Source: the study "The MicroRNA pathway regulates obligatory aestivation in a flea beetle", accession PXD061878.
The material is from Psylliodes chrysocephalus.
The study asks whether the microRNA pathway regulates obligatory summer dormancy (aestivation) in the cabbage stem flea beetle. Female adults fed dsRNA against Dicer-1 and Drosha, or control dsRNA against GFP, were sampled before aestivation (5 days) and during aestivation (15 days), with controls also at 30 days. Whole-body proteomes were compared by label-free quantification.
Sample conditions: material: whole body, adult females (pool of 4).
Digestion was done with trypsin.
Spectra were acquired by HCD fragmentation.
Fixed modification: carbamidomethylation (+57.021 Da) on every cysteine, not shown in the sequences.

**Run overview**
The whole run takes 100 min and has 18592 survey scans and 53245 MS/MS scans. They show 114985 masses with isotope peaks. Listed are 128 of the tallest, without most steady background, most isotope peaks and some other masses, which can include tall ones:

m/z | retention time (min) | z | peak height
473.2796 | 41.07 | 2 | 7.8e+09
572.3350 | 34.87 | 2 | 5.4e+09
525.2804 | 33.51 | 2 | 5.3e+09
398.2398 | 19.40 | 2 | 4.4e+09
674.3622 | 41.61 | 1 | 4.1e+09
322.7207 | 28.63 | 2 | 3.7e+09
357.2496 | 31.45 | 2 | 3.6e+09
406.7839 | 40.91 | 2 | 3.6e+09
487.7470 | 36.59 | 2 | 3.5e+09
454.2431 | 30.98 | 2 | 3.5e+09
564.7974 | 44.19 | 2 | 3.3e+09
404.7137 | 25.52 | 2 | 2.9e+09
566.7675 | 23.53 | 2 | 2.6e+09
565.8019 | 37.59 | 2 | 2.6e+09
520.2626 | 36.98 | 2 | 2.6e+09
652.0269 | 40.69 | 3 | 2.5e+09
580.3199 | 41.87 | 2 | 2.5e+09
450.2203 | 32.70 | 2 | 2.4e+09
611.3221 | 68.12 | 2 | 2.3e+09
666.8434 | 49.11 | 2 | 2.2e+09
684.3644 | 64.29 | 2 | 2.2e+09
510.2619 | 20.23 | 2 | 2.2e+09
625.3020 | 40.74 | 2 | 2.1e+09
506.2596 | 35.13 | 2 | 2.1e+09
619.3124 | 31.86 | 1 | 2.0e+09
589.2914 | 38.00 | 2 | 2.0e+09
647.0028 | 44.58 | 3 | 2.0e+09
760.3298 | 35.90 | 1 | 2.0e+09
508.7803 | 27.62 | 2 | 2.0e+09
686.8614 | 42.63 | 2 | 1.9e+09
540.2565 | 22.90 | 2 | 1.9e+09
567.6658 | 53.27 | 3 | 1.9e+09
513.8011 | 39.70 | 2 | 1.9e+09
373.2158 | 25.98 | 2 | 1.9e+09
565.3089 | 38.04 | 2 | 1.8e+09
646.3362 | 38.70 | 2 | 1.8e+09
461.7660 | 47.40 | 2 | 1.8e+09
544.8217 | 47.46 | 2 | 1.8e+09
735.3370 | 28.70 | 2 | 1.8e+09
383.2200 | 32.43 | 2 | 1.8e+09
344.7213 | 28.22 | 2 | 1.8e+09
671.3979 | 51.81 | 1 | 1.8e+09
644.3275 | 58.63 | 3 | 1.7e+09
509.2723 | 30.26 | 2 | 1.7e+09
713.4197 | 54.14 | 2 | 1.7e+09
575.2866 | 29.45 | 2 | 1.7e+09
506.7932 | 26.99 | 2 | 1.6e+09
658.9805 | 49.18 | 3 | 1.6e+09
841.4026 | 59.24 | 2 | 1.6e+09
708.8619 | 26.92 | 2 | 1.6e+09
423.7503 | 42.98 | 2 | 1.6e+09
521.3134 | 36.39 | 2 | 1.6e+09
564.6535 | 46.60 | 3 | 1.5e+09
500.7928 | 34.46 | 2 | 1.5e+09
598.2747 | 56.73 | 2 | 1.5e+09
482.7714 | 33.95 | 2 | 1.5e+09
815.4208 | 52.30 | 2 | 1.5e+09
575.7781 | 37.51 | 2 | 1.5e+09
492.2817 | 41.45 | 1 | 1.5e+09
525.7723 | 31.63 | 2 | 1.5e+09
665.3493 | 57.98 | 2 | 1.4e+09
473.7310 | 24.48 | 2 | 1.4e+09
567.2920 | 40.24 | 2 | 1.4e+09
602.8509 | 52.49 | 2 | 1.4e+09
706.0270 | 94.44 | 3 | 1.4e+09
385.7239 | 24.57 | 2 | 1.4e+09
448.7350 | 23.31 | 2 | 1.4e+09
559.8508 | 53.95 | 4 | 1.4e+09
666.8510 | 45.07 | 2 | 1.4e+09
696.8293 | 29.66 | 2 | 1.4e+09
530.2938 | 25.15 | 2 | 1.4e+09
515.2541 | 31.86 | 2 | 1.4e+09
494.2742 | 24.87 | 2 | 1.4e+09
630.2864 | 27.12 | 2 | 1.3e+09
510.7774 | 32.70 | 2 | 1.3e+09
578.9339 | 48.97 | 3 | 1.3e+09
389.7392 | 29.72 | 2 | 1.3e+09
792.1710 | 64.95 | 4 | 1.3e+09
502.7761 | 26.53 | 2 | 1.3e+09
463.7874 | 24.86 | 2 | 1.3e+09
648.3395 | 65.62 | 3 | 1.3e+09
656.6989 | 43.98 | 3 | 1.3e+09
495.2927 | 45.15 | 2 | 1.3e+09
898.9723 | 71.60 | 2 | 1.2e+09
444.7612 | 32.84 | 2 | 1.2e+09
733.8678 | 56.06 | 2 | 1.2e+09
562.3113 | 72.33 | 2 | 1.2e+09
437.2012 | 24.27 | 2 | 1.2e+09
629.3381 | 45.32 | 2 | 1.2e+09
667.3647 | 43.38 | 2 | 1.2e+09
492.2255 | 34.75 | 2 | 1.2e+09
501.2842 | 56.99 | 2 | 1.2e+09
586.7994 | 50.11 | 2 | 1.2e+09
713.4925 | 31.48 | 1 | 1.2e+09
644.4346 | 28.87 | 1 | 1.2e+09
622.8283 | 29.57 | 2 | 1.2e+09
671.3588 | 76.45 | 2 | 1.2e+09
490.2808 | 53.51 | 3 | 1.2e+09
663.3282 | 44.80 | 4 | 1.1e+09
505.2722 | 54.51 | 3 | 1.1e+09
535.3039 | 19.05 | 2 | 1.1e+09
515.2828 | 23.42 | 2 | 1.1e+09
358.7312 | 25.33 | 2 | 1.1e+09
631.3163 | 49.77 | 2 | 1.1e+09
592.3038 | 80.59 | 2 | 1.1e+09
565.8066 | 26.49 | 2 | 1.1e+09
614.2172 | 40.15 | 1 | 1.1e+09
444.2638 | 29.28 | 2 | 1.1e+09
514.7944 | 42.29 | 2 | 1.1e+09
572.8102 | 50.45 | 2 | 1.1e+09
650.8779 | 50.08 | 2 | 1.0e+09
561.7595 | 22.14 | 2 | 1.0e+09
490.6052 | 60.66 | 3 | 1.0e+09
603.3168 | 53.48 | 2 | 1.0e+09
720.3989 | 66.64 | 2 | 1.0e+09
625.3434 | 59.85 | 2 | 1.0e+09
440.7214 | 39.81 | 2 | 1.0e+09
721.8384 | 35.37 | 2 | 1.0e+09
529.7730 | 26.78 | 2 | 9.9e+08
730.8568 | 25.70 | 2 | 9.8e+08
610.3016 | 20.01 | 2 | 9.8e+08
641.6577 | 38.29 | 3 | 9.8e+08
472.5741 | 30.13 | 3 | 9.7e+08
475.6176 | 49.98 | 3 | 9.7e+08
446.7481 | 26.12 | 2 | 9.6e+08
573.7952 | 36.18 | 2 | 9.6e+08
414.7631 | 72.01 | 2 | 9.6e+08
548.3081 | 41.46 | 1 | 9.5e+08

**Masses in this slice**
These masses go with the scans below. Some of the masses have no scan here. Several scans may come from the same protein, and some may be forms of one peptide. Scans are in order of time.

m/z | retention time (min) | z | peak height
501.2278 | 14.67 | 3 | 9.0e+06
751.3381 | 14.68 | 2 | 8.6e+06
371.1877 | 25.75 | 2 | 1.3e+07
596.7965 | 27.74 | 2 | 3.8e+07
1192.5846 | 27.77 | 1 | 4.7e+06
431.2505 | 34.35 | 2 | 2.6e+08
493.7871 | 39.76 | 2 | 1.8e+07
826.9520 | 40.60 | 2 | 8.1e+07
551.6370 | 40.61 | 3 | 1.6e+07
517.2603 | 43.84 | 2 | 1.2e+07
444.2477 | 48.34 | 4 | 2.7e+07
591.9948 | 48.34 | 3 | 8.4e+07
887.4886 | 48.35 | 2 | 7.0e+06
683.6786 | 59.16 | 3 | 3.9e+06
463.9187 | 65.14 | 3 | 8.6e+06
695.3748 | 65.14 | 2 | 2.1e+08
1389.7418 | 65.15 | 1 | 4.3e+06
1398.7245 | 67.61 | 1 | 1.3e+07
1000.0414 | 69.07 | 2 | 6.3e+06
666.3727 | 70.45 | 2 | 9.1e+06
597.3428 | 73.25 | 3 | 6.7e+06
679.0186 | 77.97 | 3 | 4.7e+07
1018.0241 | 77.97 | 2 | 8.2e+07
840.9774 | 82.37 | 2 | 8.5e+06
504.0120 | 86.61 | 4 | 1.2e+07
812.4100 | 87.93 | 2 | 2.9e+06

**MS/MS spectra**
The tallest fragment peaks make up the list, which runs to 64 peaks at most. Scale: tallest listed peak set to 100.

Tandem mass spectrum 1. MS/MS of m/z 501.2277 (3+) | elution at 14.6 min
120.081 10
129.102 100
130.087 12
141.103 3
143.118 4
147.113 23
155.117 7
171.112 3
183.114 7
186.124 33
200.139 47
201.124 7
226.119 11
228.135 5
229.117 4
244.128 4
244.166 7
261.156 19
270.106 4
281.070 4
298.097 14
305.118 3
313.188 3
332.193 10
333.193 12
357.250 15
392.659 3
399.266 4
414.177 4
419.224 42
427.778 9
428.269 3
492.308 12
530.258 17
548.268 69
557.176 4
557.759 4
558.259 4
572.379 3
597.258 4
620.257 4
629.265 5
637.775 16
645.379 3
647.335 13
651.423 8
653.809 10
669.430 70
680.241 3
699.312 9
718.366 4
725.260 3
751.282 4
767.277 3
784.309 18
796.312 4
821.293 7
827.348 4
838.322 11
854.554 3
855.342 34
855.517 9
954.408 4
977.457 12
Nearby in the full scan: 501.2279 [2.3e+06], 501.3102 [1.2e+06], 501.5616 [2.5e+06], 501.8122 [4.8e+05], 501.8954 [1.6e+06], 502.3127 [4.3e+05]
Identified fragments:
147.113 y1
261.156 y2
332.193 y3
419.224 y4
548.268 y5
647.335 y6
718.366 y7
977.457 y10
557.759 y11++
637.775 y12++
228.135 b2
784.309 b7
392.659 b7++
855.342 b8
954.408 b9
129.102 y1-H2O
130.087 y1-NH3
244.128 y2-NH3
530.258 y5-H2O
629.265 y12-NH3++
767.277 b7-NH3
838.322 b8-NH3
200.139 a2
827.348 a8
143.118 int. AV-CO
171.112 int. AV
201.124 int. VE-CO
229.117 int. VE
298.097 int. CH
558.259 y11++ M+1
Rank 1: NICHGSDAVESANK
Conf.: almost certain, 99%
From: Nucleoside diphosphate kinase (PSYICH_LOCUS7384, A0A9P0CVI2)

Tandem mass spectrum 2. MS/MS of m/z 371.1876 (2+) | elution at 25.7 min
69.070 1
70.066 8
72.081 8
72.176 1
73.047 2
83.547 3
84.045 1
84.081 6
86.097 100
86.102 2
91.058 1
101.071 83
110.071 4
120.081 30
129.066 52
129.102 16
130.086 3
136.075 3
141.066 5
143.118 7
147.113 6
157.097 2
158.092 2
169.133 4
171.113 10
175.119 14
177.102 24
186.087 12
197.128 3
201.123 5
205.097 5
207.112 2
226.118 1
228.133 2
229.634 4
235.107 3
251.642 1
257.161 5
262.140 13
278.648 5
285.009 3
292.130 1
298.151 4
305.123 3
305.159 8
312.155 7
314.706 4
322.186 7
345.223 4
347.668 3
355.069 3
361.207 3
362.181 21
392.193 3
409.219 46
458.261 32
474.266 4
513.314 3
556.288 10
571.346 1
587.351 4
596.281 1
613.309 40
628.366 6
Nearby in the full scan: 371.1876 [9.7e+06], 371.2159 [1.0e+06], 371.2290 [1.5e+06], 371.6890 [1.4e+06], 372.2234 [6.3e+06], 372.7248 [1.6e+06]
Identified fragments:
175.119 y1
322.186 y2
409.219 y3
556.288 y4
278.648 y4++
613.309 y5
129.066 b2
186.087 b3
305.159 y2-NH3
392.193 y3-NH3
596.281 y5-NH3
298.151 y5-H2O++
101.071 a2
158.092 a3
362.181 precursor-H2O++
177.102 int. GF-CO
205.097 int. GF
207.112 int. FS-CO
235.107 int. FS
292.130 int. GFS
120.081 immonium F
Rank 1: GAGFSFR
Conf.: almost certain, 98%
From: FK506-binding protein (PSYICH_LOCUS13766, A0A9P0DB17)

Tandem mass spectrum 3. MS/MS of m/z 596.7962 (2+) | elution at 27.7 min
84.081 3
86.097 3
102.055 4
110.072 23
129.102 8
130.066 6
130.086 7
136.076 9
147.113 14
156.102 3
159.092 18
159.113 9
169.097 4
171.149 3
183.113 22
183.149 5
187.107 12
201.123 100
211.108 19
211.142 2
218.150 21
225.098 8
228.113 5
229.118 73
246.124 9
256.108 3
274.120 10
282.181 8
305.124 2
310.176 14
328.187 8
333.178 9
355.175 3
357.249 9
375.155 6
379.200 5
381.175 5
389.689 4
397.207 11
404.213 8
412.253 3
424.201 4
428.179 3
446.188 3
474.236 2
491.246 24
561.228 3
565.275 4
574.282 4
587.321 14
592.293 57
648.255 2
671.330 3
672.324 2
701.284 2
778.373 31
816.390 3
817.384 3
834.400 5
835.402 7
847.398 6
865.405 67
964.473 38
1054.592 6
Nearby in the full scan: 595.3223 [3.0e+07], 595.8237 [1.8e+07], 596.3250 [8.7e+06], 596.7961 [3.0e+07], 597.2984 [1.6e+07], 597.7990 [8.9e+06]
Identified fragments:
147.113 y1
218.150 y2
333.178 y3
404.213 y4
491.246 y5
246.124 y5++
592.293 y6
778.373 y7
389.689 y7++
865.405 y8
964.473 y9
229.118 b2
328.187 b3
129.102 y1-H2O
130.086 y1-NH3
574.282 y6-H2O
381.175 y7-NH3++
847.398 y8-H2O
424.201 y8-H2O++
211.108 b2-H2O
310.176 b3-H2O
397.207 b4-H2O
102.055 a1
201.123 a2
159.113 int. VS-CO
169.097 int. VS-H2O
187.107 int. VS
256.108 int. SW-H2O
274.120 int. SW
474.236 int. VSWT
84.081 immonium K-NH3
159.092 immonium W
Rank 1: EVVSWTSADAK
Conf.: almost certain, 99%
From: Nucleoside diphosphate kinase (PSYICH_LOCUS7384, A0A9P0CVI2)

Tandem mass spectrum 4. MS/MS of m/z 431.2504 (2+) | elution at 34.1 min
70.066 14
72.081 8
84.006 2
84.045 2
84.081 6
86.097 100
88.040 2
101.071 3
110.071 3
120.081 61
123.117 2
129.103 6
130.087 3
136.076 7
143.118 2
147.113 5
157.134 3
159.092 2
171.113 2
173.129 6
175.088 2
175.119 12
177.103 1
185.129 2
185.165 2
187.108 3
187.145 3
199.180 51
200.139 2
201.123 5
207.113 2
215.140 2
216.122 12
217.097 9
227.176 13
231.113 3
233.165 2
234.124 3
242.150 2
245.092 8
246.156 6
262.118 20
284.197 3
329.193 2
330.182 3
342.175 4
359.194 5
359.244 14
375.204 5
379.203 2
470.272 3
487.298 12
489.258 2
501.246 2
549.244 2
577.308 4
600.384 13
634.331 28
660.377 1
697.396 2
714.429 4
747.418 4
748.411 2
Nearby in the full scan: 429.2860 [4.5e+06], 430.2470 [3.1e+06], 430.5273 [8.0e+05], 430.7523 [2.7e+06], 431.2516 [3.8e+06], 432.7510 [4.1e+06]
Identified fragments:
175.119 y1
246.156 y2
359.244 y3
487.298 y4
600.384 y5
714.429 y6
262.118 b2
375.204 b3
470.272 y4-NH3
697.396 y6-NH3
245.092 b2-NH3
234.124 a2
157.134 int. LA-CO
185.129 int. LA
242.150 int. LQ
84.045 immonium Q-NH3
86.097 immonium L/I
101.071 immonium Q
120.081 immonium F
Rank 1: FNLQLAR
Conf.: almost certain, 99%
From: Small ribosomal subunit protein uS7 domain-containing protein (PSYICH_LOCUS9758, A0A9P0GFY3)

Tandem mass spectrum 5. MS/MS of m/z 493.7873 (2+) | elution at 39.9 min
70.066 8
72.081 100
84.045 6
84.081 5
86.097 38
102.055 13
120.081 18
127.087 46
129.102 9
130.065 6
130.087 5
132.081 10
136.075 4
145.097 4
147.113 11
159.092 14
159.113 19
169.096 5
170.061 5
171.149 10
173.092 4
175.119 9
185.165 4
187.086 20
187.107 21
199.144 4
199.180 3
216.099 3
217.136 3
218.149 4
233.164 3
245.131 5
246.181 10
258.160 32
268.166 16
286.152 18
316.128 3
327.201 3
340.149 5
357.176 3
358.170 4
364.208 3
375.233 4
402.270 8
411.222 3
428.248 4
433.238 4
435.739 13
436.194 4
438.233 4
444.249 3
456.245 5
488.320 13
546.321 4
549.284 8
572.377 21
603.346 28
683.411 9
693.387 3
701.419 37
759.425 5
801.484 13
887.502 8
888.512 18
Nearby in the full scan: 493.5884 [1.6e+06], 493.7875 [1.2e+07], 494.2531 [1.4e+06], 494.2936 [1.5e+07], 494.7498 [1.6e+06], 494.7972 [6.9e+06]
Identified fragments:
147.113 y1
246.181 y2
402.270 y4
572.377 y6
701.419 y7
887.502 y8
444.249 y8++
286.152 b2
129.102 y1-H2O
130.087 y1-NH3
683.411 y7-H2O
435.739 y8-NH3++
258.160 a2
171.149 int. VV-CO
199.144 int. VV
316.128 int. WE
327.201 int. GLGV
357.176 int. EGLG
72.081 immonium V
84.045 immonium E-H2O
84.081 immonium K-NH3
86.097 immonium L/I
102.055 immonium E
159.092 immonium W
Rank 1: VWEGLGVVK
Conf.: almost certain, 99%
From: Nucleoside diphosphate kinase (PSYICH_LOCUS7384, A0A9P0CVI2)

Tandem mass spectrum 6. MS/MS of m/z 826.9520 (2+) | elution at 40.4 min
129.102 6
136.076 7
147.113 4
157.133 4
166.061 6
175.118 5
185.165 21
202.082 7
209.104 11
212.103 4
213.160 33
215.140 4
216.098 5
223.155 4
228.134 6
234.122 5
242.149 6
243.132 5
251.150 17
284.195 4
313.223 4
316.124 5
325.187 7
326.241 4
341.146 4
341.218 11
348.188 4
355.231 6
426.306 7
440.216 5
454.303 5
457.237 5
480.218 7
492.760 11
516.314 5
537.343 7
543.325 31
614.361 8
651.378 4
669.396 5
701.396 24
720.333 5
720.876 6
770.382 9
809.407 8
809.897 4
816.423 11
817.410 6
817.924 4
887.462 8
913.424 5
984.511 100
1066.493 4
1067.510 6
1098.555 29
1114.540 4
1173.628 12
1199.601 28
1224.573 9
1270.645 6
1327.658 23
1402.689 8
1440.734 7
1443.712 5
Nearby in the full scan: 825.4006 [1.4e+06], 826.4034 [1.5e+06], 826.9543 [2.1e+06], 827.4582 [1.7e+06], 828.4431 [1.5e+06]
Identified fragments:
175.118 y1
543.325 y5
614.361 y6
701.396 y7
816.423 y8
887.462 y9
984.511 y10
492.760 y10++
1098.555 y11
1199.601 y12
1270.645 y13
1327.658 y14
1440.734 y15
720.876 y15++
213.160 b2
326.241 b3
454.303 b5
669.396 b7
537.343 b6-H2O
651.378 b7-H2O
185.165 a2
426.306 a5
212.103 int. NP
215.140 int. TI
216.098 int. TN
242.149 int. LGA
284.195 int. LLG
Rank 1: VLLGATNPADSAPGTIR
Conf.: almost certain, 99%
From: Nucleoside diphosphate kinase (PSYICH_LOCUS7384, A0A9P0CVI2)

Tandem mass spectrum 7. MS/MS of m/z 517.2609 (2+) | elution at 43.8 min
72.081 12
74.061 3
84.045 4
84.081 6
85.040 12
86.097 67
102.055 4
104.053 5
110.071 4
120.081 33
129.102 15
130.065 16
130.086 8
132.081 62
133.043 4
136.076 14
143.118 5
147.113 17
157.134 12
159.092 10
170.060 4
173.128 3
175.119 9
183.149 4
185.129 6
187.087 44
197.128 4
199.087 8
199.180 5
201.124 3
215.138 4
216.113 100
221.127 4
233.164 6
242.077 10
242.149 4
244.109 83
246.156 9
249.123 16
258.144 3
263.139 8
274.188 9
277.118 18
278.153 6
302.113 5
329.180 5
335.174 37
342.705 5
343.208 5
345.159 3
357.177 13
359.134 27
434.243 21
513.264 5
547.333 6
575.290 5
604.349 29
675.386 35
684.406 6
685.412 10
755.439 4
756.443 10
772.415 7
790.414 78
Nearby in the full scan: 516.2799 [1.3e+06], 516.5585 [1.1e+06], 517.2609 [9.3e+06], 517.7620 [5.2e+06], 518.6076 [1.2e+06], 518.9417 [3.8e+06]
Identified fragments:
147.113 y1
278.153 y2
335.174 y3
434.243 y4
547.333 y5
604.349 y6
675.386 y7
790.414 y8
244.109 b2
359.134 b3
129.102 y1-H2O
130.086 y1-NH3
216.113 a2
242.149 int. AGL
302.113 int. WD
357.177 int. DAGL
72.081 immonium V
84.081 immonium K-NH3
86.097 immonium L/I
104.053 immonium M
159.092 immonium W
Rank 1: GWDAGLVGMK
Conf.: almost certain, 99%
From: FK506-binding protein (PSYICH_LOCUS13766, A0A9P0DB17)

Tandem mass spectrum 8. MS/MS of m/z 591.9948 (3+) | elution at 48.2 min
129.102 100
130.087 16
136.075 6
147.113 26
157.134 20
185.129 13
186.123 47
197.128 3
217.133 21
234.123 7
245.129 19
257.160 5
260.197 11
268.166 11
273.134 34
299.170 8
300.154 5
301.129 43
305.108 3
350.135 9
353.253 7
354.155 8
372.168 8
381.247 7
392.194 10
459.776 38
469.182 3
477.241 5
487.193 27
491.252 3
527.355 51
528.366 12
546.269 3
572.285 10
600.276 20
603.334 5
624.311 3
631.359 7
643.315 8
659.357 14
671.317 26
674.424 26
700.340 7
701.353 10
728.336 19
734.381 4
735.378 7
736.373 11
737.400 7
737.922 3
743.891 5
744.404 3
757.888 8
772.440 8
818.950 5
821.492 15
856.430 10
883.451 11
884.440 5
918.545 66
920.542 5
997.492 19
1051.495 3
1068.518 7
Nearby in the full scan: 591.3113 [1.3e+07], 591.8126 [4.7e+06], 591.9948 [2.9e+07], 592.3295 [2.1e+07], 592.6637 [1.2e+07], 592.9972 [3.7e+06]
Identified fragments:
147.113 y1
260.197 y2
527.355 y5
674.424 y6
821.492 y7
918.545 y8
459.776 y8++
301.129 b2
372.168 b3
487.193 b4
600.276 b5
671.317 b6
728.336 b7
856.430 b8
477.241 b9++
624.311 b11++
701.353 b13++
757.888 b14++
129.102 y1-H2O
130.087 y1-NH3
354.155 b3-H2O
469.182 b4-H2O
273.134 a2
572.285 a5
700.340 a7
157.134 int. LA-CO
185.129 int. LA
186.123 int. GK
217.133 int. PF-CO
245.129 int. PF
257.160 int. AGK
268.166 int. PGL
300.154 int. ADL
350.135 int. YAD
381.247 int. PGLI
392.194 int. PFF
546.269 int. PFFPG
659.357 int. PFFPGL
136.075 immonium Y
Rank 1: HYADLAGKPFFPGLIK
Conf.: almost certain, 99%
From: Nucleoside diphosphate kinase (PSYICH_LOCUS7384, A0A9P0CVI2)

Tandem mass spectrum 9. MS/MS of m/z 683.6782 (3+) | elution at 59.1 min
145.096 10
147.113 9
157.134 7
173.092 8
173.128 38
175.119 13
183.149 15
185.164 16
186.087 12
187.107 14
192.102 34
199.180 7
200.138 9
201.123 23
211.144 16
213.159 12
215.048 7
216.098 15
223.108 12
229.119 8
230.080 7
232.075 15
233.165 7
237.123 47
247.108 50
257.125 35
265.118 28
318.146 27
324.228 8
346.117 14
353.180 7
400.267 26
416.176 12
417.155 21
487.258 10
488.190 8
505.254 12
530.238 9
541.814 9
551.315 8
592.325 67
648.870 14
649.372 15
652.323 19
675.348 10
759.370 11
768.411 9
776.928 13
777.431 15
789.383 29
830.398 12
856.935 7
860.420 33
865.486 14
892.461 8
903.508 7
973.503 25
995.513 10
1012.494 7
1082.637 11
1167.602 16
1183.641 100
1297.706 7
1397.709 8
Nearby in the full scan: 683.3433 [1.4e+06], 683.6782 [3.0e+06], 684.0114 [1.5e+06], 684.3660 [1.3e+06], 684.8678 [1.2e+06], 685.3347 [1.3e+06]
Identified fragments:
175.119 y1
505.254 y4
652.323 y5
789.383 y6
860.420 y7
973.503 y8
487.258 y8++
1183.641 y10
592.325 y10++
648.870 y11++
776.928 y14++
856.935 y15++
892.461 y16++
265.118 b2
768.411 y14-NH3++
247.108 b2-H2O
318.146 b3-H2O
237.123 a2
145.096 int. TA-CO
173.092 int. TA
183.149 int. LP-CO
186.087 int. GQ
211.144 int. LP
232.075 int. AC
257.125 int. GQA
324.228 int. LPI
346.117 int. CGQ
417.155 int. ACGQ
649.372 y11++ M+1
777.431 y14++ M+1
Rank 1: YTACGQALPIIAHFCLGR isolated at M+1
Conf.: almost certain, 99%
From: Major facilitator superfamily associated domain-containing protein (PSYICH_LOCUS7215, A0A9P0GDL6)

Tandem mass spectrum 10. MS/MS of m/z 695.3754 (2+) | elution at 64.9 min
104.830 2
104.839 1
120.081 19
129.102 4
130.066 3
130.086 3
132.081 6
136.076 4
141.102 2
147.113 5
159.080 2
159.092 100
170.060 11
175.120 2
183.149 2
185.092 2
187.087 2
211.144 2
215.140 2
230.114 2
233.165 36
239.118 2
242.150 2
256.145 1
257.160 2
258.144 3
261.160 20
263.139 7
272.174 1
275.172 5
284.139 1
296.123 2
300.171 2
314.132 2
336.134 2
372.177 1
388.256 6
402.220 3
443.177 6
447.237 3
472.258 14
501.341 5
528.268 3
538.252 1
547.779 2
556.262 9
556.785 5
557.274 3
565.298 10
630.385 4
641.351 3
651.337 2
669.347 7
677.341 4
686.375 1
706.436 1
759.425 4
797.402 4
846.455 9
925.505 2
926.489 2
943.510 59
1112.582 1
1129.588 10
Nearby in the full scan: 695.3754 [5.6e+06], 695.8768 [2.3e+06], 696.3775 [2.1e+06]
Identified fragments:
147.113 y1
275.172 y2
388.256 y3
501.341 y4
630.385 y5
759.425 y6
846.455 y7
943.510 y8
472.258 y8++
1129.588 y9
565.298 y9++
261.160 b2
447.237 b3
129.102 y1-H2O
130.086 y1-NH3
257.160 y2-H2O
258.144 y2-NH3
925.505 y8-H2O
926.489 y8-NH3
556.785 y9-NH3++
233.165 a2
686.375 precursor-H2O++
185.092 int. PS
242.150 int. LQ
256.145 int. WP-CO
272.174 int. LW-CO
284.139 int. WP
300.171 int. LW
372.177 int. EEL
443.177 int. PSEE
556.262 int. PSEEL
669.347 int. PSEELL
120.081 immonium F
159.092 immonium W
Rank 1: FLWPSEELLQK
Conf.: almost certain, 99%
From: Nucleoside diphosphate kinase (PSYICH_LOCUS7384, A0A9P0CVI2)

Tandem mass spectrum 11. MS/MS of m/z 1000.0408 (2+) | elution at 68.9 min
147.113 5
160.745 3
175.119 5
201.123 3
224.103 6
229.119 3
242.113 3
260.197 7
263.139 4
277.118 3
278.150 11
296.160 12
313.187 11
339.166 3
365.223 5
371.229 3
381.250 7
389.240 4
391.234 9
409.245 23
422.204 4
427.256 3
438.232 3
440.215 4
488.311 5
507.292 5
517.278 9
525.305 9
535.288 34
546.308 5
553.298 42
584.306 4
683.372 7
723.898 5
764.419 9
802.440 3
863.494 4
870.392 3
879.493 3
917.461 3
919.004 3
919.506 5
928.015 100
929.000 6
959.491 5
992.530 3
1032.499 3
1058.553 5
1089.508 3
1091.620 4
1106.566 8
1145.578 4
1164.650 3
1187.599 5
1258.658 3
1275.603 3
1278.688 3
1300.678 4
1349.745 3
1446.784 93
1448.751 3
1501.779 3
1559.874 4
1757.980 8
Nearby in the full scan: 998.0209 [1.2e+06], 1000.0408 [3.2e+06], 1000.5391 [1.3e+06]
Identified fragments:
147.113 y1
260.197 y2
389.240 y3
488.311 y4
764.419 y6
863.494 y7
1164.650 y10
1278.688 y11
1349.745 y12
1446.784 y13
723.898 y13++
1559.874 y14
1757.980 y16
879.493 y16++
928.015 y17++
242.113 b3
339.166 b4
440.215 b5
553.298 b6
371.229 y3-H2O
919.004 y17-H2O++
919.506 y17-NH3++
224.103 b3-H2O
422.204 b5-H2O
535.288 b6-H2O
525.305 a6
201.123 int. EV-CO
229.119 int. EV
277.118 int. FE
278.150 int. PPT-H2O
296.160 int. PPT
409.245 int. PPTI
584.306 int. PANSTL
Rank 1: GSPPTIPANSTLVFEVELK
Conf.: almost certain, 99%
From: FK506-binding protein (PSYICH_LOCUS13766, A0A9P0DB17)

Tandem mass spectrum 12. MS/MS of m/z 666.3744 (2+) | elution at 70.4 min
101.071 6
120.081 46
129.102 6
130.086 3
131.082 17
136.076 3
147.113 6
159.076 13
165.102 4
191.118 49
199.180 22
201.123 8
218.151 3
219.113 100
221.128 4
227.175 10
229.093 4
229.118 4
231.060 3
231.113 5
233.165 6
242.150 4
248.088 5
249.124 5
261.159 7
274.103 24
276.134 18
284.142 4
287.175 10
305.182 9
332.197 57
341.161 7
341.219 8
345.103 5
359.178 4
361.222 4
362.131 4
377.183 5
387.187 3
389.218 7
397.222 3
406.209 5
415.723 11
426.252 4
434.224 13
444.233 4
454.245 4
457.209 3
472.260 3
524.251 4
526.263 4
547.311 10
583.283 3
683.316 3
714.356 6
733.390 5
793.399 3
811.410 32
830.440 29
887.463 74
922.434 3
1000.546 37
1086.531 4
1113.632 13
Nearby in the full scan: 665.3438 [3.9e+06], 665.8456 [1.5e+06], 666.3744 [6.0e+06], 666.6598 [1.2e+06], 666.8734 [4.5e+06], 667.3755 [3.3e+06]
Identified fragments:
147.113 y1
218.151 y2
305.182 y3
434.224 y4
547.311 y5
733.390 y6
830.440 y7
415.723 y7++
887.463 y8
444.233 y8++
1000.546 y9
1113.632 y10
219.113 b2
332.197 b3
129.102 y1-H2O
130.086 y1-NH3
201.123 y2-NH3
287.175 y3-H2O
191.118 a2
131.082 int. SA-CO
159.076 int. SA
199.180 int. LL-CO
227.175 int. LL
233.165 int. FL-CO
261.159 int. FL
284.142 int. PW
341.161 int. GPW
397.222 int. PWI
454.245 int. LGPW
526.263 int. PWIE
120.081 immonium F
Rank 1: AFLLGPWIESAK
Conf.: almost certain, 99%
From: Alpha-N-acetylglucosaminidase (PSYICH_LOCUS6745, A0A9P0GD96)

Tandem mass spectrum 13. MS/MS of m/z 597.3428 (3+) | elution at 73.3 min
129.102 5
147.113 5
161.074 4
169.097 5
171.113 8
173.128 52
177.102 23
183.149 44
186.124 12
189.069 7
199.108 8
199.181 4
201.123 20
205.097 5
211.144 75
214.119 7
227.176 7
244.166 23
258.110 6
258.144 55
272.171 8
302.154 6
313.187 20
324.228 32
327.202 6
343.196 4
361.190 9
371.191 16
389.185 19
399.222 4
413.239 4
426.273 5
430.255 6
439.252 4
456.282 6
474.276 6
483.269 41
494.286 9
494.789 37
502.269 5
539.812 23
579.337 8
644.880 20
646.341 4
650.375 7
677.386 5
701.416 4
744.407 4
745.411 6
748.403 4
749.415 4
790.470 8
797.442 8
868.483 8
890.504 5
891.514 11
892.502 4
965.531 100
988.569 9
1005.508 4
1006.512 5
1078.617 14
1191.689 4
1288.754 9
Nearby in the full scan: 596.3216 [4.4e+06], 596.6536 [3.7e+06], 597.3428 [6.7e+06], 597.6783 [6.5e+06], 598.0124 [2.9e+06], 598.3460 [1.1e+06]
Identified fragments:
272.171 y2
579.337 y5
650.375 y6
797.442 y7
399.222 y7++
868.483 y8
965.531 y9
483.269 y9++
1078.617 y10
539.812 y10++
1288.754 y12
644.880 y12++
701.416 y13++
201.123 b2
258.144 b3
389.185 b4
502.269 b5
173.128 a2
361.190 a4
474.276 a5
161.074 int. GM-CO
169.097 int. PA
171.113 int. LG
183.149 int. IP-CO
189.069 int. GM
199.181 int. IL-CO
211.144 int. IP
227.176 int. IL
302.154 int. LGM
324.228 int. IPI
Rank 1: SLGMIPILPAFAGHLPR
Conf.: almost certain, 99%
From: Alpha-N-acetylglucosaminidase (PSYICH_LOCUS6745, A0A9P0GD96)

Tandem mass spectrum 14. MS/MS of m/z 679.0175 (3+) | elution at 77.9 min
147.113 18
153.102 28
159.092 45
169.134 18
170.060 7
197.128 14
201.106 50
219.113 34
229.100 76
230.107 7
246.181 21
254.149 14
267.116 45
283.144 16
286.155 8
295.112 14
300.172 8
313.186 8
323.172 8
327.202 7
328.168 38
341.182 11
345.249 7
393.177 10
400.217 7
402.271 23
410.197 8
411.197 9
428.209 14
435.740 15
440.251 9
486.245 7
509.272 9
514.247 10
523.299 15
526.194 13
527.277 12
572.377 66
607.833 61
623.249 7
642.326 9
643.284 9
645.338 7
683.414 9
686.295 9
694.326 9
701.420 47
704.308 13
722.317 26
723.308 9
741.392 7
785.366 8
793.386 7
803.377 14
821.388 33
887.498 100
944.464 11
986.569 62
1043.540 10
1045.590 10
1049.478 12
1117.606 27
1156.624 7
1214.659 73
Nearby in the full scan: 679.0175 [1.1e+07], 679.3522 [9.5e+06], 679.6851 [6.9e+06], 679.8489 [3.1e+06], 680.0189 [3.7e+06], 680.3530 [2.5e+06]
Against scan 5, the neutral mass is about 1048.47 Da heavier. Shared peaks include that scan's y1, y2, y4, y6, y7 and y8.
Identified fragments:
147.113 y1
246.181 y2
345.249 y3
402.271 y4
572.377 y6
701.420 y7
887.498 y8
986.569 y9
1117.606 y10
1214.659 y11
607.833 y11++
295.112 b2
526.194 b5
623.249 b6
722.317 b7
821.388 b8
1049.478 b10
683.414 y7-H2O
435.740 y8-NH3++
704.308 b7-H2O
803.377 b8-H2O
267.116 a2
694.326 a7
793.386 a8
169.134 int. PV-CO
197.128 int. PV
201.106 int. PM-CO
229.100 int. PM
254.149 int. GPV
286.155 int. VW
327.202 int. GLGV
328.168 int. VPM
341.182 int. SGPV
514.247 int. PMVW
159.092 immonium W
Rank 1: YMSSGPVVPMVWEGLGVVK
Conf.: almost certain, 99%
From: Nucleoside diphosphate kinase (PSYICH_LOCUS7384, A0A9P0CVI2)

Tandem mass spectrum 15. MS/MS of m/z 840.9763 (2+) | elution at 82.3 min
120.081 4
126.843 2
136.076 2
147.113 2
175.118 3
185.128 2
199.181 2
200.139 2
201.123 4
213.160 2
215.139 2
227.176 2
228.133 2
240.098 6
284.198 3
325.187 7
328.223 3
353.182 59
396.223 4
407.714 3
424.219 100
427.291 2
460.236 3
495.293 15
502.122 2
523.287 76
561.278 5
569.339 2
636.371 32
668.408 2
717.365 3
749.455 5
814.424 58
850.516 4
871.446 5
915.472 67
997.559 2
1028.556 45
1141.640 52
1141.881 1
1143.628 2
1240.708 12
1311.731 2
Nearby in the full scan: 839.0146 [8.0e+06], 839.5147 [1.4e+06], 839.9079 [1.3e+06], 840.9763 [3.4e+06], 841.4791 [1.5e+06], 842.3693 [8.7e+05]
Identified fragments: none
Rank 1: no confident match

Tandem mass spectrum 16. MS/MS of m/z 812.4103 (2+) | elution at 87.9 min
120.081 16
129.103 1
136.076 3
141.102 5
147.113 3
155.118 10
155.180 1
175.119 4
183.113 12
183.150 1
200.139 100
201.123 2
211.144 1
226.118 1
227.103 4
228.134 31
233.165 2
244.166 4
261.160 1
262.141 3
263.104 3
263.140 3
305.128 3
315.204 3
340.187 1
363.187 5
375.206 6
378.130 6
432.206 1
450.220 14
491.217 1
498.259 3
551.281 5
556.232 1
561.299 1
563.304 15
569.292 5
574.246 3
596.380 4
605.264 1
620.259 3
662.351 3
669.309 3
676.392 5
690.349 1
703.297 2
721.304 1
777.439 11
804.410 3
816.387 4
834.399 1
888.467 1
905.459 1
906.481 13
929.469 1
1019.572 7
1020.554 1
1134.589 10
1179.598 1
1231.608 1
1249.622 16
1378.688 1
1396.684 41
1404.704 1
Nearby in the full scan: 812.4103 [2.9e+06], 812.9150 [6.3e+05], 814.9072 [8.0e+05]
Identified fragments:
147.113 y1
262.141 y2
363.187 y3
450.220 y4
563.304 y5
676.392 y6
777.439 y7
906.481 y8
1019.572 y9
1134.589 y10
1249.622 y11
1396.684 y12
228.134 b2
375.206 b3
605.264 b5
129.103 y1-H2O
432.206 y4-H2O
888.467 y8-H2O
1231.608 y11-H2O
1378.688 y12-H2O
200.139 a2
183.113 int. LS-H2O
201.123 int. LS
233.165 int. IF-CO
261.160 int. IF
263.104 int. FD
378.130 int. FDD
491.217 int. IFDD
120.081 immonium F
Rank 1: NIFDDLETILSTDK
Conf.: almost certain, 99%
From: Alpha-N-acetylglucosaminidase (PSYICH_LOCUS6745, A0A9P0GD96)

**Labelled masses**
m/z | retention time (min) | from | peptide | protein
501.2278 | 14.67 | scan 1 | NICHGSDAVESANK | Nucleoside diphosphate kinase (A0A9P0CVI2)
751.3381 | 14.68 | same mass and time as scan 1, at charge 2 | NICHGSDAVESANK | Nucleoside diphosphate kinase (A0A9P0CVI2)
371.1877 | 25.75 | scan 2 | GAGFSFR | FK506-binding protein (A0A9P0DB17)
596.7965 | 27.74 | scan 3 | EVVSWTSADAK | Nucleoside diphosphate kinase (A0A9P0CVI2)
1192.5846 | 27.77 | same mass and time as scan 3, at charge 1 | EVVSWTSADAK | Nucleoside diphosphate kinase (A0A9P0CVI2)
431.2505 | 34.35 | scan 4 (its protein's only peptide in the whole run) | FNLQLAR | Small ribosomal subunit protein uS7 domain-containing protein (A0A9P0GFY3) (rests on one peptide)
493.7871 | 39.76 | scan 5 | VWEGLGVVK | Nucleoside diphosphate kinase (A0A9P0CVI2)
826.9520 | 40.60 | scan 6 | VLLGATNPADSAPGTIR | Nucleoside diphosphate kinase (A0A9P0CVI2)
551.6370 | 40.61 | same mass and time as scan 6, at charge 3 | VLLGATNPADSAPGTIR | Nucleoside diphosphate kinase (A0A9P0CVI2)
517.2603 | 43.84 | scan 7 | GWDAGLVGMK | FK506-binding protein (A0A9P0DB17)
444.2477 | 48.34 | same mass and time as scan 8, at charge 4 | HYADLAGKPFFPGLIK | Nucleoside diphosphate kinase (A0A9P0CVI2)
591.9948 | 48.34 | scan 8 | HYADLAGKPFFPGLIK | Nucleoside diphosphate kinase (A0A9P0CVI2)
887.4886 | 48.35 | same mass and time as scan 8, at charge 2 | HYADLAGKPFFPGLIK | Nucleoside diphosphate kinase (A0A9P0CVI2)
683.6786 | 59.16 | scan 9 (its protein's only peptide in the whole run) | YTACGQALPIIAHFCLGR isolated at M+1 | Major facilitator superfamily associated domain-containing protein (A0A9P0GDL6) (rests on one peptide)
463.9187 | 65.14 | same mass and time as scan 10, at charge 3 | FLWPSEELLQK | Nucleoside diphosphate kinase (A0A9P0CVI2)
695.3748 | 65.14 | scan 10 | FLWPSEELLQK | Nucleoside diphosphate kinase (A0A9P0CVI2)
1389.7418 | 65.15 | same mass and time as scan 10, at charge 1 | FLWPSEELLQK | Nucleoside diphosphate kinase (A0A9P0CVI2)
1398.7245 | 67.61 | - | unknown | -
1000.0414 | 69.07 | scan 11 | GSPPTIPANSTLVFEVELK | FK506-binding protein (A0A9P0DB17)
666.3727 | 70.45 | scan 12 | AFLLGPWIESAK | Alpha-N-acetylglucosaminidase (A0A9P0GD96)
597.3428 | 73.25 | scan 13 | SLGMIPILPAFAGHLPR | Alpha-N-acetylglucosaminidase (A0A9P0GD96)
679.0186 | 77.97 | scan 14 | YMSSGPVVPMVWEGLGVVK | Nucleoside diphosphate kinase (A0A9P0CVI2)
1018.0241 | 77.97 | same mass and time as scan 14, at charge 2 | YMSSGPVVPMVWEGLGVVK | Nucleoside diphosphate kinase (A0A9P0CVI2)
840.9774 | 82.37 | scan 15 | unknown | -
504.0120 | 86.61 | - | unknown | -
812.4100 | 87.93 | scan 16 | NIFDDLETILSTDK | Alpha-N-acetylglucosaminidase (A0A9P0GD96)

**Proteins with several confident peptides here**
- Scans 1, 3, 5, 6, 8, 10 and 14: 7 peptides of Nucleoside diphosphate kinase (PSYICH_LOCUS7384, A0A9P0CVI2). These scans cover residues 99-144, 148-164, 174-187 and 197-207 of its 212 residues.
- Scans 2, 7 and 11: 3 peptides of FK506-binding protein (PSYICH_LOCUS13766, A0A9P0DB17). These scans cover residues 326-332, 341-350 and 369-387 of its 390 residues.
- Scans 12, 13 and 16: 3 peptides of Alpha-N-acetylglucosaminidase (PSYICH_LOCUS6745, A0A9P0GD96). These scans cover residues 241-257 and 604-629 of its 769 residues.